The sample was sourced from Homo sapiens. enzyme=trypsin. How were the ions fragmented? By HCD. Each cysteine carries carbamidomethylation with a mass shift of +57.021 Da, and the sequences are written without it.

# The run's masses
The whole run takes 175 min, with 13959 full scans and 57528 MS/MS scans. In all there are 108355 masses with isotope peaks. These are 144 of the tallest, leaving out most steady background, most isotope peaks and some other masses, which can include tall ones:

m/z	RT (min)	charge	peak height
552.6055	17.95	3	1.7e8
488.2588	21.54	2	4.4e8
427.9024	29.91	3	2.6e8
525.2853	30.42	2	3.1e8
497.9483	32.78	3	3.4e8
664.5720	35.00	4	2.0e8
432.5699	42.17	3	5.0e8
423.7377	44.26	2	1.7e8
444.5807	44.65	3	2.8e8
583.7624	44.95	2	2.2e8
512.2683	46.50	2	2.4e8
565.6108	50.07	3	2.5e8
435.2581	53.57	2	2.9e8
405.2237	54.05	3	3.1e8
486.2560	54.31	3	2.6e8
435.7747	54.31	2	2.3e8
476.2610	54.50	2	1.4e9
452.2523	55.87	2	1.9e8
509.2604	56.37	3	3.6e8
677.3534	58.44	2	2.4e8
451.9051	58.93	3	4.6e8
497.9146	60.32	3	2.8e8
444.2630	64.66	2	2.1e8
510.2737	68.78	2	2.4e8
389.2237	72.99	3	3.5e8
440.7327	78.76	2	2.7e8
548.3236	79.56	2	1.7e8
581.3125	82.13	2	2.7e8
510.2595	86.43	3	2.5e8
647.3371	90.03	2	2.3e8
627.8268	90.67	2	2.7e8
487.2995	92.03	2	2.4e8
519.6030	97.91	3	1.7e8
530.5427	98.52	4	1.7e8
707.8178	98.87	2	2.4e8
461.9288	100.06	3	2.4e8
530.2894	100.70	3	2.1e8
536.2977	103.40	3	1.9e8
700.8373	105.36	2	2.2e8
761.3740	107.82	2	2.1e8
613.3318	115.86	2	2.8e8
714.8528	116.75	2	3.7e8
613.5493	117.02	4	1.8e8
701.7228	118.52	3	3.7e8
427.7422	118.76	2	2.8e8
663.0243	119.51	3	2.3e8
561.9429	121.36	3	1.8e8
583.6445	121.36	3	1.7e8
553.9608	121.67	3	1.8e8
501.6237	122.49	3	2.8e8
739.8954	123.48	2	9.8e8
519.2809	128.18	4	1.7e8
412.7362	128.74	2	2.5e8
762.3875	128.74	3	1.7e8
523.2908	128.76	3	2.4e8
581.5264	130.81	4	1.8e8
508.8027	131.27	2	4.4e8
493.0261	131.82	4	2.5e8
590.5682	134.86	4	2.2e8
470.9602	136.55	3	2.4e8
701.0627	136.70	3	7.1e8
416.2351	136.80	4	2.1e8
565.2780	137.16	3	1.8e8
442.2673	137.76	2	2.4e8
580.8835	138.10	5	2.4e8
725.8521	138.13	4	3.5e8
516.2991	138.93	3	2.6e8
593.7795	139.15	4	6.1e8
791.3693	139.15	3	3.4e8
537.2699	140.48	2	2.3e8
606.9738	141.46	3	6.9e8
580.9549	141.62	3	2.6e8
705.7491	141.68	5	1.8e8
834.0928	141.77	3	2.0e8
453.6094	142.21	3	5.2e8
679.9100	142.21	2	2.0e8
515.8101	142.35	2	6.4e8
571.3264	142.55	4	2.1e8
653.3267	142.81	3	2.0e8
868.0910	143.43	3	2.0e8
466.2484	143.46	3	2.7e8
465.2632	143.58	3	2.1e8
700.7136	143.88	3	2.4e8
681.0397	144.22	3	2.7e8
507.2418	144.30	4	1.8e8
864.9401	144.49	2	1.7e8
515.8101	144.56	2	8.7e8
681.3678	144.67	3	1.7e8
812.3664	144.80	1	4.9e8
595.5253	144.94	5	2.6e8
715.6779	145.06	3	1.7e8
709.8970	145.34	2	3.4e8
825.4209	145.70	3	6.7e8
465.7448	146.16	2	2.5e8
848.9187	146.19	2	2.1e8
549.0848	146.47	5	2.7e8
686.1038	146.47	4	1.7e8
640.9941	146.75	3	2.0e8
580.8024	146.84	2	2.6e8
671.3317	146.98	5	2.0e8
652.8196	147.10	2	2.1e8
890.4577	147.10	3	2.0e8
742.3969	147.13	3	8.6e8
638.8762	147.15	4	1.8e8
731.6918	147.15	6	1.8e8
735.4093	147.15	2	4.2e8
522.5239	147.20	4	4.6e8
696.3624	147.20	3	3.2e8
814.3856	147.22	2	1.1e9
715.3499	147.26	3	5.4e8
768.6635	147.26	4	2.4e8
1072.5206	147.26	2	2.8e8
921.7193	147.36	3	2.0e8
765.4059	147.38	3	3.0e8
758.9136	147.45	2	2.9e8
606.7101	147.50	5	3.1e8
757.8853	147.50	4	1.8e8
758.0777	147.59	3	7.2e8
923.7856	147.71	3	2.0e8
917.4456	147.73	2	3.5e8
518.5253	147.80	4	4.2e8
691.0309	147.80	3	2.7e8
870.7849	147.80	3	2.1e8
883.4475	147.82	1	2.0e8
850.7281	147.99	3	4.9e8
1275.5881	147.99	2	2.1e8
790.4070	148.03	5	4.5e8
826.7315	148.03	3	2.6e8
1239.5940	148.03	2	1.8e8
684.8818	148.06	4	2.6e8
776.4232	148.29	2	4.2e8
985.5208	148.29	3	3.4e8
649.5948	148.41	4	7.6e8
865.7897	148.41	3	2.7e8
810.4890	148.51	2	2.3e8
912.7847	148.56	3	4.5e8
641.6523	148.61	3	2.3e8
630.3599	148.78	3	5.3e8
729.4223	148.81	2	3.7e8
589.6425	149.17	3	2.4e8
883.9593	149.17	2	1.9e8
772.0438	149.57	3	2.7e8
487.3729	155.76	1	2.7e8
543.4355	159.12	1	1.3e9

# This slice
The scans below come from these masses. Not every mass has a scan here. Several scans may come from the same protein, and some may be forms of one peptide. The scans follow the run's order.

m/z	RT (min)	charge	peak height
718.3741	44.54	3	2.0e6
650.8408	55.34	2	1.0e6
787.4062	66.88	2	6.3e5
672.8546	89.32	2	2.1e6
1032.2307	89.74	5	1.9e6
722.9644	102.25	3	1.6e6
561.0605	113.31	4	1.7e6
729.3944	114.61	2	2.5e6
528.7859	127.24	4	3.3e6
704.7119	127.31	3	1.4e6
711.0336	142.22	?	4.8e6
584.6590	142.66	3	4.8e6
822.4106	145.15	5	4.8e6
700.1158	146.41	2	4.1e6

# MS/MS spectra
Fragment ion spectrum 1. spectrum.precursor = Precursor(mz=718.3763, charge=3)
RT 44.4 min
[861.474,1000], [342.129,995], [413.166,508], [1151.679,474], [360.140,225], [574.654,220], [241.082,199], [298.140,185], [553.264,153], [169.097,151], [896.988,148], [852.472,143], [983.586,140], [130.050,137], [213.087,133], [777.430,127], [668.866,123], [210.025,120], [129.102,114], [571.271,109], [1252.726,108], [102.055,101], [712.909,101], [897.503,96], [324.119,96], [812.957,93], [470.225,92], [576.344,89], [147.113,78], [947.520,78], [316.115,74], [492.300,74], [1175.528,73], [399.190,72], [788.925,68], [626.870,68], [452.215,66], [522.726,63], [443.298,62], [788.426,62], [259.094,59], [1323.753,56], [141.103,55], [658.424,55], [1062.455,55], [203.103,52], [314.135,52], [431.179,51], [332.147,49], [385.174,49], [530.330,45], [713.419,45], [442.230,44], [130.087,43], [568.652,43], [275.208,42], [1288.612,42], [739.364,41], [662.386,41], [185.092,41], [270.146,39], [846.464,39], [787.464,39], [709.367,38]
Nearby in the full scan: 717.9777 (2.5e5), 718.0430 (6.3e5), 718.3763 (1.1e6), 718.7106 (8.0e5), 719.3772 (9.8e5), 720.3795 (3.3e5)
Candidate: EETTGVCM[Oxidation]YPPIKTRLIK via the M+1 peak
ID confidence: 50%
Other contenders: EETTGVCMYP[Oxidation]PIKTRLIK via the M+1 peak - 5%; EETTGVCMYPP[Oxidation]IKTRLIK via the M+1 peak - 5%
Protein: Band 4.1-like protein 4B (EPB41L4B, Q9H329), if the peptide is right
Fragment annotation (best match):
mz,ion
102.055,a1
129.102,y1-H2O
130.087,y1-NH3
147.113,y1
241.082,b2-H2O
259.094,b2
332.147,a3
342.129,b3-H2O
360.140,b3
846.464,y14²⁺
896.988,y15²⁺
947.520,y16²⁺

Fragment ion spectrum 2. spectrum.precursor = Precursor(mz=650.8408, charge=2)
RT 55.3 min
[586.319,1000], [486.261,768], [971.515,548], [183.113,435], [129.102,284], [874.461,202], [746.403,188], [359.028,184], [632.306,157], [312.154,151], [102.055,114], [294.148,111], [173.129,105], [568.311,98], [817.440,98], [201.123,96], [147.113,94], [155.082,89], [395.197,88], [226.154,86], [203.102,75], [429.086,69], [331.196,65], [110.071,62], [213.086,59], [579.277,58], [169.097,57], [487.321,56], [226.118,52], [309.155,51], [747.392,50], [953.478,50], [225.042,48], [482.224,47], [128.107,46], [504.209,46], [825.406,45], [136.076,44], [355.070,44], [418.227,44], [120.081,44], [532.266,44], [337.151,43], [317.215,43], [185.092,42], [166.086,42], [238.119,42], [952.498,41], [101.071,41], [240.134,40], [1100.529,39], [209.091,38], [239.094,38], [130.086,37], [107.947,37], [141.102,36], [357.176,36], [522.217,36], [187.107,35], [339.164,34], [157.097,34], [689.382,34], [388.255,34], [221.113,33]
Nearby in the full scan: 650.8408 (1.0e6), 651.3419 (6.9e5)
Candidate: KNSPQEEVELK
ID confidence: 40%
Protein: BAG family molecular chaperone regulator 1 (BAG1, Q99933), if the peptide is right
Fragment annotation:
mz,ion
101.071,immonium Q
102.055,immonium E
129.102,y1-H2O
130.086,y1-NH3
147.113,y1
486.261,y8²⁺
746.403,y6
874.461,y7
971.515,y8

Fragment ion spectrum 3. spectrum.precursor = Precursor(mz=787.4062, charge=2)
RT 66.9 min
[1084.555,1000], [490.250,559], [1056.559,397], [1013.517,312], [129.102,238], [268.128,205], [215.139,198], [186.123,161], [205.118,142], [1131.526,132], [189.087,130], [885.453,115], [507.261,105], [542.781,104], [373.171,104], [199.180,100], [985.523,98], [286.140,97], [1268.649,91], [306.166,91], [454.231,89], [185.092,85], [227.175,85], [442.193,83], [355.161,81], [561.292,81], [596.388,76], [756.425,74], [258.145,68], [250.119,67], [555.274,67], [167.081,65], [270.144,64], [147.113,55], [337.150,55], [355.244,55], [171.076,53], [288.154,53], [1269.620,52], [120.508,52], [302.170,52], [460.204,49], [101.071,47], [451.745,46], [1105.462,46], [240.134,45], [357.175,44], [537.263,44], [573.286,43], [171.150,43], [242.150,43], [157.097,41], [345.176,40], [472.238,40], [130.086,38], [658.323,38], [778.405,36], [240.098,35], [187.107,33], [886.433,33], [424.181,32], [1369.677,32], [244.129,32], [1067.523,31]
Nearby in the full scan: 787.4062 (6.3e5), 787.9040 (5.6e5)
Candidate: VVRQLCEQAPSTSV
ID confidence: 99%
Protein: Alanine--tRNA ligase, mitochondrial (AARS2, Q5JTZ9)
Fragment annotation:
mz,ion
101.071,immonium Q
157.097,internal PS-CO
167.081,internal PS-H2O
171.076,internal ST-H2O
171.150,a2
185.092,internal PS
187.107,y2-H2O
189.087,internal ST
205.118,y2
242.150,internal QL
268.128,internal PST-H2O
286.140,internal PST
288.154,y3-H2O
306.166,y3
355.244,b3
357.175,internal APST
373.171,internal PSTS
472.238,y5-H2O
490.250,y5
507.261,b8²⁺
542.781,b9²⁺
561.292,y6
596.388,b5
756.425,b6
778.405,p-H2O²⁺
885.453,b7
985.523,a8
1013.517,b8
1056.559,a9
1067.523,b9-NH3
1084.555,b9
1268.649,b11
1369.677,b12

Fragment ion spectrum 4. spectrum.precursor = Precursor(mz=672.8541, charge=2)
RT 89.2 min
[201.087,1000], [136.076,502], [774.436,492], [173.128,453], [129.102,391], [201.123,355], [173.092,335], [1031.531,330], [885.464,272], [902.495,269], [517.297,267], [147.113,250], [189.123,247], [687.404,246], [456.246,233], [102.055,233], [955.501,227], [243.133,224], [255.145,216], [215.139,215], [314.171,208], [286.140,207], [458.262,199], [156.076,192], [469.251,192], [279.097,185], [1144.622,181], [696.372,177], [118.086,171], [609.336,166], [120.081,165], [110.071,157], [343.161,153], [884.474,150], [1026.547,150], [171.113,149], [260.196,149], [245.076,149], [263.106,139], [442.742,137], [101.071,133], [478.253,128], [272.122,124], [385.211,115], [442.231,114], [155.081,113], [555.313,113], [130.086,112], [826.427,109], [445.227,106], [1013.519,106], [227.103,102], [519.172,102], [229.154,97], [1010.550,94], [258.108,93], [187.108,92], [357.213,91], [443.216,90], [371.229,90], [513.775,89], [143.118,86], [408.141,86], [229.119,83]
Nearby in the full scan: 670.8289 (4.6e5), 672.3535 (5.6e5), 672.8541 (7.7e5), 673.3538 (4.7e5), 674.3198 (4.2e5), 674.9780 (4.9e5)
Candidate: AELEQSGLGAELK
ID confidence: 99%
Protein: ATP synthase mitochondrial F1 complex assembly factor 1 (ATPAF1, Q5TC12)
Fragment annotation:
mz,ion
101.071,immonium Q
102.055,immonium E
129.102,y1-H2O
130.086,y1-NH3
147.113,y1
173.092,a2
201.087,b2
258.108,internal GAE
260.196,y2
314.171,b3
371.229,y3-H2O
442.742,y9-H2O²⁺
443.216,b4
517.297,y5
687.404,y7
774.436,y8
884.474,y9-H2O
885.464,y9-NH3
902.495,y9
1013.519,y10-H2O
1031.531,y10
1144.622,y11

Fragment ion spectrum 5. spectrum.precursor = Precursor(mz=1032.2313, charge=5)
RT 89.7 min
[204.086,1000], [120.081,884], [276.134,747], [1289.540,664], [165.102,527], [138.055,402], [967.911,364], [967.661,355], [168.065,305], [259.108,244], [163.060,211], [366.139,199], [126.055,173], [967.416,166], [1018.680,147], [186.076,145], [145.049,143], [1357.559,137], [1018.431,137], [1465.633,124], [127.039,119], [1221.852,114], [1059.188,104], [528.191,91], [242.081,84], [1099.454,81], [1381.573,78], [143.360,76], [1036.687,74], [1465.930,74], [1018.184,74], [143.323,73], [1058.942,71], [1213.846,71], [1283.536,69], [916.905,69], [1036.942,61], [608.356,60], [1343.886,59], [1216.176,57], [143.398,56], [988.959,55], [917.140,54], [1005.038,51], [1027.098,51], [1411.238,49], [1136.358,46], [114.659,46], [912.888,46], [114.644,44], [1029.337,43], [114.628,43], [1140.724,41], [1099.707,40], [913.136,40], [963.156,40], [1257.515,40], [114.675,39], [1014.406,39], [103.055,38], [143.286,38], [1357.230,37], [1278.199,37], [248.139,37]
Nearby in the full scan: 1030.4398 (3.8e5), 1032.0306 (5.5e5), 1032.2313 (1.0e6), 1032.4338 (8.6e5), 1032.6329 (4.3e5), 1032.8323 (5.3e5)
Candidate: no peptide assigned

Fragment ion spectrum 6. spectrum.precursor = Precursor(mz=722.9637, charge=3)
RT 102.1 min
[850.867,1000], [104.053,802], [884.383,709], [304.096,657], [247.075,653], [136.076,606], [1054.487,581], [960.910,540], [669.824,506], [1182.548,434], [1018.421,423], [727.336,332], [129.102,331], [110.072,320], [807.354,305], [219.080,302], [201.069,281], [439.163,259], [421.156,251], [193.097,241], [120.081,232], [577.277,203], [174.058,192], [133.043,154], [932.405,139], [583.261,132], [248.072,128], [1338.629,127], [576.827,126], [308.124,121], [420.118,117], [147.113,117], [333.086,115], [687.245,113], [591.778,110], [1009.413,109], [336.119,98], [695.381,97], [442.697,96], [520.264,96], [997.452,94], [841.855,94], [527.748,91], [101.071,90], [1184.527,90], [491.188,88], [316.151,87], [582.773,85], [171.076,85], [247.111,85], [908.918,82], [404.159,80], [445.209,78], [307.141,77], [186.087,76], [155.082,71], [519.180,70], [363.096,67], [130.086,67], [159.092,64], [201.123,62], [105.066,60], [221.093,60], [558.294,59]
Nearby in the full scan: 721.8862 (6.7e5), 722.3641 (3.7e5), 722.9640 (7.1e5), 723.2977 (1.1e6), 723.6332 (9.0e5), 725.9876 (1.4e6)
Candidate: MDGYSCDGVQGICFGGRCK
ID confidence: 99%
Protein: Disintegrin and metalloproteinase domain-containing protein 22 (ADAM22, Q9P0K1)
Fragment annotation:
mz,ion
101.071,immonium Q
104.053,immonium M
120.081,immonium F
129.102,y1-H2O
130.086,y1-NH3
133.043,immonium C(cam)
136.076,immonium Y
147.113,y1
186.087,internal QG
193.097,internal GY-CO
219.080,a2
221.093,internal GY
247.075,b2
304.096,b3
307.141,y2
308.124,internal GYS
333.086,internal CDG
336.119,internal DGY
363.096,internal SCD
420.118,internal SCDG
442.697,y7²⁺
520.264,y4
527.748,y9²⁺
583.261,y10-NH3²⁺
591.778,y10²⁺
669.824,y12²⁺
727.336,y13²⁺
807.354,y14²⁺
841.855,y15-H2O²⁺
850.867,y15²⁺
884.383,y7
932.405,y16²⁺
960.910,y17²⁺
1009.413,y18-H2O²⁺
1018.421,y18²⁺
1054.487,y9
1182.548,y10
1338.629,y12

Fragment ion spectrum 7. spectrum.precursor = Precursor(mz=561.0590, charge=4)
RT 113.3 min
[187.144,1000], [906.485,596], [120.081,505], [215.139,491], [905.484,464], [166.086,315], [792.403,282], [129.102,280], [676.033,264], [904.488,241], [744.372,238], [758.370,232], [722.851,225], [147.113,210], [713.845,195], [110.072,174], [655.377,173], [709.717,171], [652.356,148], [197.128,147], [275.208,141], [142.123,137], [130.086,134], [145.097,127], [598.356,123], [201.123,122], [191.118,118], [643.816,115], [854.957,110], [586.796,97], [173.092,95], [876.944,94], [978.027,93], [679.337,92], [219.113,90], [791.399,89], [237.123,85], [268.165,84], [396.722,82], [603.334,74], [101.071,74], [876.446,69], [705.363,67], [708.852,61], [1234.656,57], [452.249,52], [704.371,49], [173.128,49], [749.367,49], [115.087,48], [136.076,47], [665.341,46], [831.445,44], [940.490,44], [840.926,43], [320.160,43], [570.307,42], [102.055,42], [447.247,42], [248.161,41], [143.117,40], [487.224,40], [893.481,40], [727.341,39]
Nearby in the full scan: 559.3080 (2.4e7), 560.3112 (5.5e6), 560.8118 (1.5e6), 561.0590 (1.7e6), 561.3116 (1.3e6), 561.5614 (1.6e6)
Candidate: ITAFVVERGFGGITHGPPEKK via the M+1 peak
ID confidence: 99%
Protein: Very long-chain specific acyl-CoA dehydrogenase, mitochondrial (ACADVL, P49748)
Fragment annotation:
mz,ion
102.055,immonium E
110.072,immonium H
120.081,immonium F
129.102,y1-H2O
130.086,y1-NH3
145.097,internal TA-CO
147.113,y1
173.092,internal TA
187.144,a2
191.118,internal AF-CO
197.128,b2-H2O
215.139,b2
219.113,internal AF
268.165,b3-H2O
275.208,y2
320.160,internal TAF
396.722,y7²⁺
447.247,y8²⁺
452.249,internal PPEK
570.307,y16³⁺
598.356,y5
603.334,y17³⁺
652.356,y18³⁺
655.377,y6
676.033,y19³⁺
709.717,y20³⁺
854.957,y16²⁺
893.481,y8
904.488,y17²⁺
978.027,y18²⁺
1234.656,b12

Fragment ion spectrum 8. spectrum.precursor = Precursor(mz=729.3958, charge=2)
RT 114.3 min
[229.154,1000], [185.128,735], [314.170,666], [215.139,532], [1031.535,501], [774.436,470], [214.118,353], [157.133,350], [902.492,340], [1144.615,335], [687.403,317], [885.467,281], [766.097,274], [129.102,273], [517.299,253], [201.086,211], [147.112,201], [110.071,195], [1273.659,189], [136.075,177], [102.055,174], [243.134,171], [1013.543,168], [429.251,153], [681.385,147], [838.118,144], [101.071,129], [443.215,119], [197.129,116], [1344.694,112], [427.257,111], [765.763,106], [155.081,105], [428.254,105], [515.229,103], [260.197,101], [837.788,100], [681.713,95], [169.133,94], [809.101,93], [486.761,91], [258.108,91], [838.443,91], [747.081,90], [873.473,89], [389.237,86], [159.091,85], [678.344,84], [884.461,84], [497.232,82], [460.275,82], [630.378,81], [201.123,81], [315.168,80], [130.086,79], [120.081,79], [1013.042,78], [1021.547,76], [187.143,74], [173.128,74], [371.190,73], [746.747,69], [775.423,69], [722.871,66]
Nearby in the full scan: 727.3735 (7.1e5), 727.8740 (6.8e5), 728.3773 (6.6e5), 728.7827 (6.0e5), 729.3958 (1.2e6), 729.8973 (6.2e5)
Compared with scan 4, this peptide measures about 113.08 Da heavier. Shared peaks include scan 4's y1, y2, y5, y7, y8, y9, y10 and y11. Shifted by that mass: scan 4's b2 to 314.170 (b3 here), b3 to 427.257 (b4 here).
Candidate: IAELEQSGLGAELK
ID confidence: 99%
Protein: ATP synthase mitochondrial F1 complex assembly factor 1 (ATPAF1, Q5TC12)
Fragment annotation:
mz,ion
101.071,immonium Q
102.055,immonium E
129.102,y1-H2O
130.086,y1-NH3
147.112,y1
157.133,a2
185.128,b2
201.086,internal AE
215.139,internal EL-CO
243.134,internal EL
258.108,internal EQ
260.197,y2
314.170,b3
315.168,internal SGLG
371.190,internal LEQ
389.237,y3
427.257,b4
443.215,internal AELE
460.275,y4
517.299,y5
630.378,y6
687.403,y7
774.436,y8
885.467,y9-NH3
902.492,y9
1031.535,y10
1144.615,y11
1273.659,y12
1344.694,y13

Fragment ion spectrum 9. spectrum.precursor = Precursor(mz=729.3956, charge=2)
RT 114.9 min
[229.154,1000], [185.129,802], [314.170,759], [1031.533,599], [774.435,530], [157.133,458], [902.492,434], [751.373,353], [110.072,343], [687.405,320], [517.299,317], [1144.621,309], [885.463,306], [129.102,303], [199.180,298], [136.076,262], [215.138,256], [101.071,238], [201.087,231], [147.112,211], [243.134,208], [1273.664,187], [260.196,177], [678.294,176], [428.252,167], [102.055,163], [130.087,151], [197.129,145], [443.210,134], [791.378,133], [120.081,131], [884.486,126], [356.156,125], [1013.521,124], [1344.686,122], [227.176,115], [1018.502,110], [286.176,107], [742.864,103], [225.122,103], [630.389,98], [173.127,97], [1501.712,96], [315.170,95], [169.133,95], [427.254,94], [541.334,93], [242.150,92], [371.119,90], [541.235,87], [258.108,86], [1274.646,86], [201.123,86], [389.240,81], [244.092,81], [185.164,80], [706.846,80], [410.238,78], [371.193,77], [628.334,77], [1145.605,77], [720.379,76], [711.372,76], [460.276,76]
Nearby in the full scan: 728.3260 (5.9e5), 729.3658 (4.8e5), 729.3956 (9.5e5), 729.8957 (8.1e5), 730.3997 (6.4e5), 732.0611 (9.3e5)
Same precursor as scan 8. The peaks in common include that scan's y6, y7, y8, y9, y10, y11, y12 and y13.
Candidate: IAELEQSGLGAELK
ID confidence: 99%
Protein: ATP synthase mitochondrial F1 complex assembly factor 1 (ATPAF1, Q5TC12)
Fragment annotation:
mz,ion
101.071,immonium Q
102.055,immonium E
129.102,y1-H2O
130.087,y1-NH3
147.112,y1
157.133,a2
185.129,b2
201.087,internal AE
215.138,internal EL-CO
225.122,internal EL-H2O
242.150,internal LGA
243.134,internal EL
258.108,internal EQ
260.196,y2
286.176,a3
314.170,b3
371.193,internal LEQ
389.240,y3
427.254,b4
443.210,internal AELE
460.276,y4
517.299,y5
628.334,y12-H2O²⁺
630.389,y6
687.405,y7
774.435,y8
884.486,y9-H2O
885.463,y9-NH3
902.492,y9
1013.521,y10-H2O
1031.533,y10
1144.621,y11
1273.664,y12
1344.686,y13

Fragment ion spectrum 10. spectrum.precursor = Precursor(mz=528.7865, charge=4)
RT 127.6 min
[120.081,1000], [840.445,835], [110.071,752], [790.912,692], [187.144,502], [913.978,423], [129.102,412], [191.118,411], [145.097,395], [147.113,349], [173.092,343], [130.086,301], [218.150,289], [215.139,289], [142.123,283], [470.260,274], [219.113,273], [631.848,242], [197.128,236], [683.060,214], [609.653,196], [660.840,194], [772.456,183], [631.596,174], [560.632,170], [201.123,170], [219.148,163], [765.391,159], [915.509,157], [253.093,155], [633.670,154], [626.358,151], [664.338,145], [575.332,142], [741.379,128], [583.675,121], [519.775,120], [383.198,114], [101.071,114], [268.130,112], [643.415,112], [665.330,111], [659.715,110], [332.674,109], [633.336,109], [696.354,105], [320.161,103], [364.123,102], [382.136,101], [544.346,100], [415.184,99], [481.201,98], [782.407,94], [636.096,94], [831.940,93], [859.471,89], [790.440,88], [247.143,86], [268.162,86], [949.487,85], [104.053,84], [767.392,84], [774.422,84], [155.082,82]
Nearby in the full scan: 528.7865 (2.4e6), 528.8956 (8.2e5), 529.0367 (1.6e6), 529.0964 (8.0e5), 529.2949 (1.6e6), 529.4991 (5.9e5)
Candidate: ITAFVVERGFGGITHGPPEK
ID confidence: 90%
Protein: Very long-chain specific acyl-CoA dehydrogenase, mitochondrial (ACADVL, P49748)
Fragment annotation:
mz,ion
110.071,immonium H
120.081,immonium F
129.102,y1-H2O
130.086,y1-NH3
145.097,internal TA-CO
147.113,y1
155.082,internal GP
173.092,internal TA
187.144,a2
191.118,internal AF-CO
197.128,b2-H2O
215.139,b2
219.113,internal AF
219.148,internal FV-CO
247.143,internal FV
268.162,b3-H2O
320.161,internal TAF
332.674,y6²⁺
383.198,y7²⁺
470.260,y4
560.632,y16³⁺
609.653,y17³⁺
633.336,y18³⁺
633.670,y18³⁺ iso1
664.338,y6
741.379,y14²⁺
765.391,y7
790.912,y15²⁺
840.445,y16²⁺
913.978,y17²⁺

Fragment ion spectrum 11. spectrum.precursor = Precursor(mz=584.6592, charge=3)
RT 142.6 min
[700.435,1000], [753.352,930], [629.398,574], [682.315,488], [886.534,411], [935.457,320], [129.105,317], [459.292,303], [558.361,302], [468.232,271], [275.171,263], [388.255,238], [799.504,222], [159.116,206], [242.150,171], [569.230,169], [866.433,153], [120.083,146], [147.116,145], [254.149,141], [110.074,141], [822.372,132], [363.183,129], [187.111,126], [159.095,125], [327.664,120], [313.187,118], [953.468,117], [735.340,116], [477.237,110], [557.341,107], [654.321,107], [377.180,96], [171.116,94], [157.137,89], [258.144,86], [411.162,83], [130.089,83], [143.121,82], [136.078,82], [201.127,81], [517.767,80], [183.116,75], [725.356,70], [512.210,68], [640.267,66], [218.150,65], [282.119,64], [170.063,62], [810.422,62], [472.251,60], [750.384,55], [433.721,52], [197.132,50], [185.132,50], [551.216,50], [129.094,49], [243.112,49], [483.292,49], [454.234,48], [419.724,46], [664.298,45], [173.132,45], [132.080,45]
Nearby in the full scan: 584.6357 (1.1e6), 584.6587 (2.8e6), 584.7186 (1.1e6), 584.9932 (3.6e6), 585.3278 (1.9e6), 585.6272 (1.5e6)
Candidate: SGHETGIAISVAAVALGAK
ID confidence: 99%
Protein: N-acetylneuraminate-9-phosphate synthase (NANS, Q9NR45)
Fragment annotation:
mz,ion
218.150,y2
242.150,internal GIA
258.144,y3-NH3
275.171,y3
282.119,b3
313.187,internal AAVA
377.180,b8²⁺
388.255,y4
411.162,b4
433.721,b9²⁺
459.292,y5
468.232,b10-H2O²⁺
477.237,b10²⁺
512.210,b5
517.767,b11-H2O²⁺
551.216,b6-H2O
558.361,y6
569.230,b6
629.398,y7
654.321,a7
664.298,b7-H2O
682.315,b7
700.435,y8
725.356,a8
735.340,b8-H2O
753.352,b8
799.504,y9
866.433,b9
886.534,y10
935.457,b10-H2O
953.468,b10

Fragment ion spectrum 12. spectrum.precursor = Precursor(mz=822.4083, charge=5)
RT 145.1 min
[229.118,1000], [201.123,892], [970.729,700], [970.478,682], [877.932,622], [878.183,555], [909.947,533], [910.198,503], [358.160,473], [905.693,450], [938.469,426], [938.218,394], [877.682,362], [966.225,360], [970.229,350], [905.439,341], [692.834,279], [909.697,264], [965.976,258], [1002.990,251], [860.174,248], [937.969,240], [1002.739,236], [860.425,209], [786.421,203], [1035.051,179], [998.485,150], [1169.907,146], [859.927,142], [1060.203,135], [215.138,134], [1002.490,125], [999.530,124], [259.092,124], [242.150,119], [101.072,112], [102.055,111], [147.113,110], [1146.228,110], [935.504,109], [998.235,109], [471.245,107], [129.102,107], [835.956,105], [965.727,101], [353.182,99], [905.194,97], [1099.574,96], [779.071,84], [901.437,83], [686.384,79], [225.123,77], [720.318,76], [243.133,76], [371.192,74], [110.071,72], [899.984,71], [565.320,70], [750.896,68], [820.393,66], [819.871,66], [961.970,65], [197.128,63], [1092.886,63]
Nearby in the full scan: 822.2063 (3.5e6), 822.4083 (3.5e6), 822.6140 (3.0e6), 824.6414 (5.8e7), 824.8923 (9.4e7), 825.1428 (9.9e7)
Candidate: VEELQACVETARQEQHEAQAQVAELELQLRSEQQK via the M+2 peak
ID confidence: 75%
Other contenders: VEELQACVETARQEQ[Deamidated]HEAQAQVAELELQLRSEQQK via the M+1 peak - 10%; VEELQACVETARQ[Deamidated]EQHEAQAQVAELELQLRSEQQK via the M+1 peak - 5%; VEELQ[Deamidated]ACVETARQEQHEAQAQVAELELQLRSEQQK via the M+1 peak - 5%
Protein: Nuclear mitotic apparatus protein 1 (NUMA1, Q14980)
Fragment annotation (best match):
mz,ion
101.072,immonium Q
102.055,immonium E
110.071,immonium H
129.102,y1-H2O
147.113,y1
201.123,a2
229.118,b2
353.182,internal ELQ-H2O
358.160,b3
371.192,internal ELQ
471.245,b4
565.320,y9²⁺
686.384,y11²⁺
750.896,y12²⁺
779.071,y20³⁺
786.421,y13²⁺
835.956,y14²⁺
899.984,y15²⁺
935.504,y16²⁺
999.530,y17²⁺
1035.051,y18²⁺
1092.886,y28³⁺
1099.574,y19²⁺
1146.228,y29³⁺
1169.907,y30³⁺

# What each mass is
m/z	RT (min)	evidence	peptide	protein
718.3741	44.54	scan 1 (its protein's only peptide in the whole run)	EETTGVCM[Oxidation]YPPIKTRLIK via the M+1 peak (only a guess)	EPB41L4B, if the peptide is right (rests on one peptide)
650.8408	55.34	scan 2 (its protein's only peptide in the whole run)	KNSPQEEVELK (only a guess)	BAG1, if the peptide is right (rests on one peptide)
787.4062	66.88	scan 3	VVRQLCEQAPSTSV	AARS2
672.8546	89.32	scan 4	AELEQSGLGAELK	ATPAF1
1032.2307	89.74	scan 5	no label	-
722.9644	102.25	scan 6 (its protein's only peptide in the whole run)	MDGYSCDGVQGICFGGRCK	ADAM22 (rests on one peptide)
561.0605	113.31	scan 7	ITAFVVERGFGGITHGPPEKK via the M+1 peak	ACADVL
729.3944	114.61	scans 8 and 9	IAELEQSGLGAELK	ATPAF1
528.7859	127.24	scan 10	ITAFVVERGFGGITHGPPEK	ACADVL
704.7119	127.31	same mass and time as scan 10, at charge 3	ITAFVVERGFGGITHGPPEK	ACADVL
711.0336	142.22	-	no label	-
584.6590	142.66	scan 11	SGHETGIAISVAAVALGAK	NANS
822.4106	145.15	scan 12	VEELQACVETARQEQHEAQAQVAELELQLRSEQQK via the M+2 peak (uncertain)	NUMA1
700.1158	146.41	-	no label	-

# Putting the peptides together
- Scans 4, 8 and 9: 2 peptides of ATP synthase mitochondrial F1 complex assembly factor 1 (ATPAF1, Q5TC12). These scans cover residues 307-320 of its 328 residues.
- Scans 7 and 10: 2 peptides of Very long-chain specific acyl-CoA dehydrogenase, mitochondrial (ACADVL, P49748). These scans cover residues 279-299 of its 655 residues.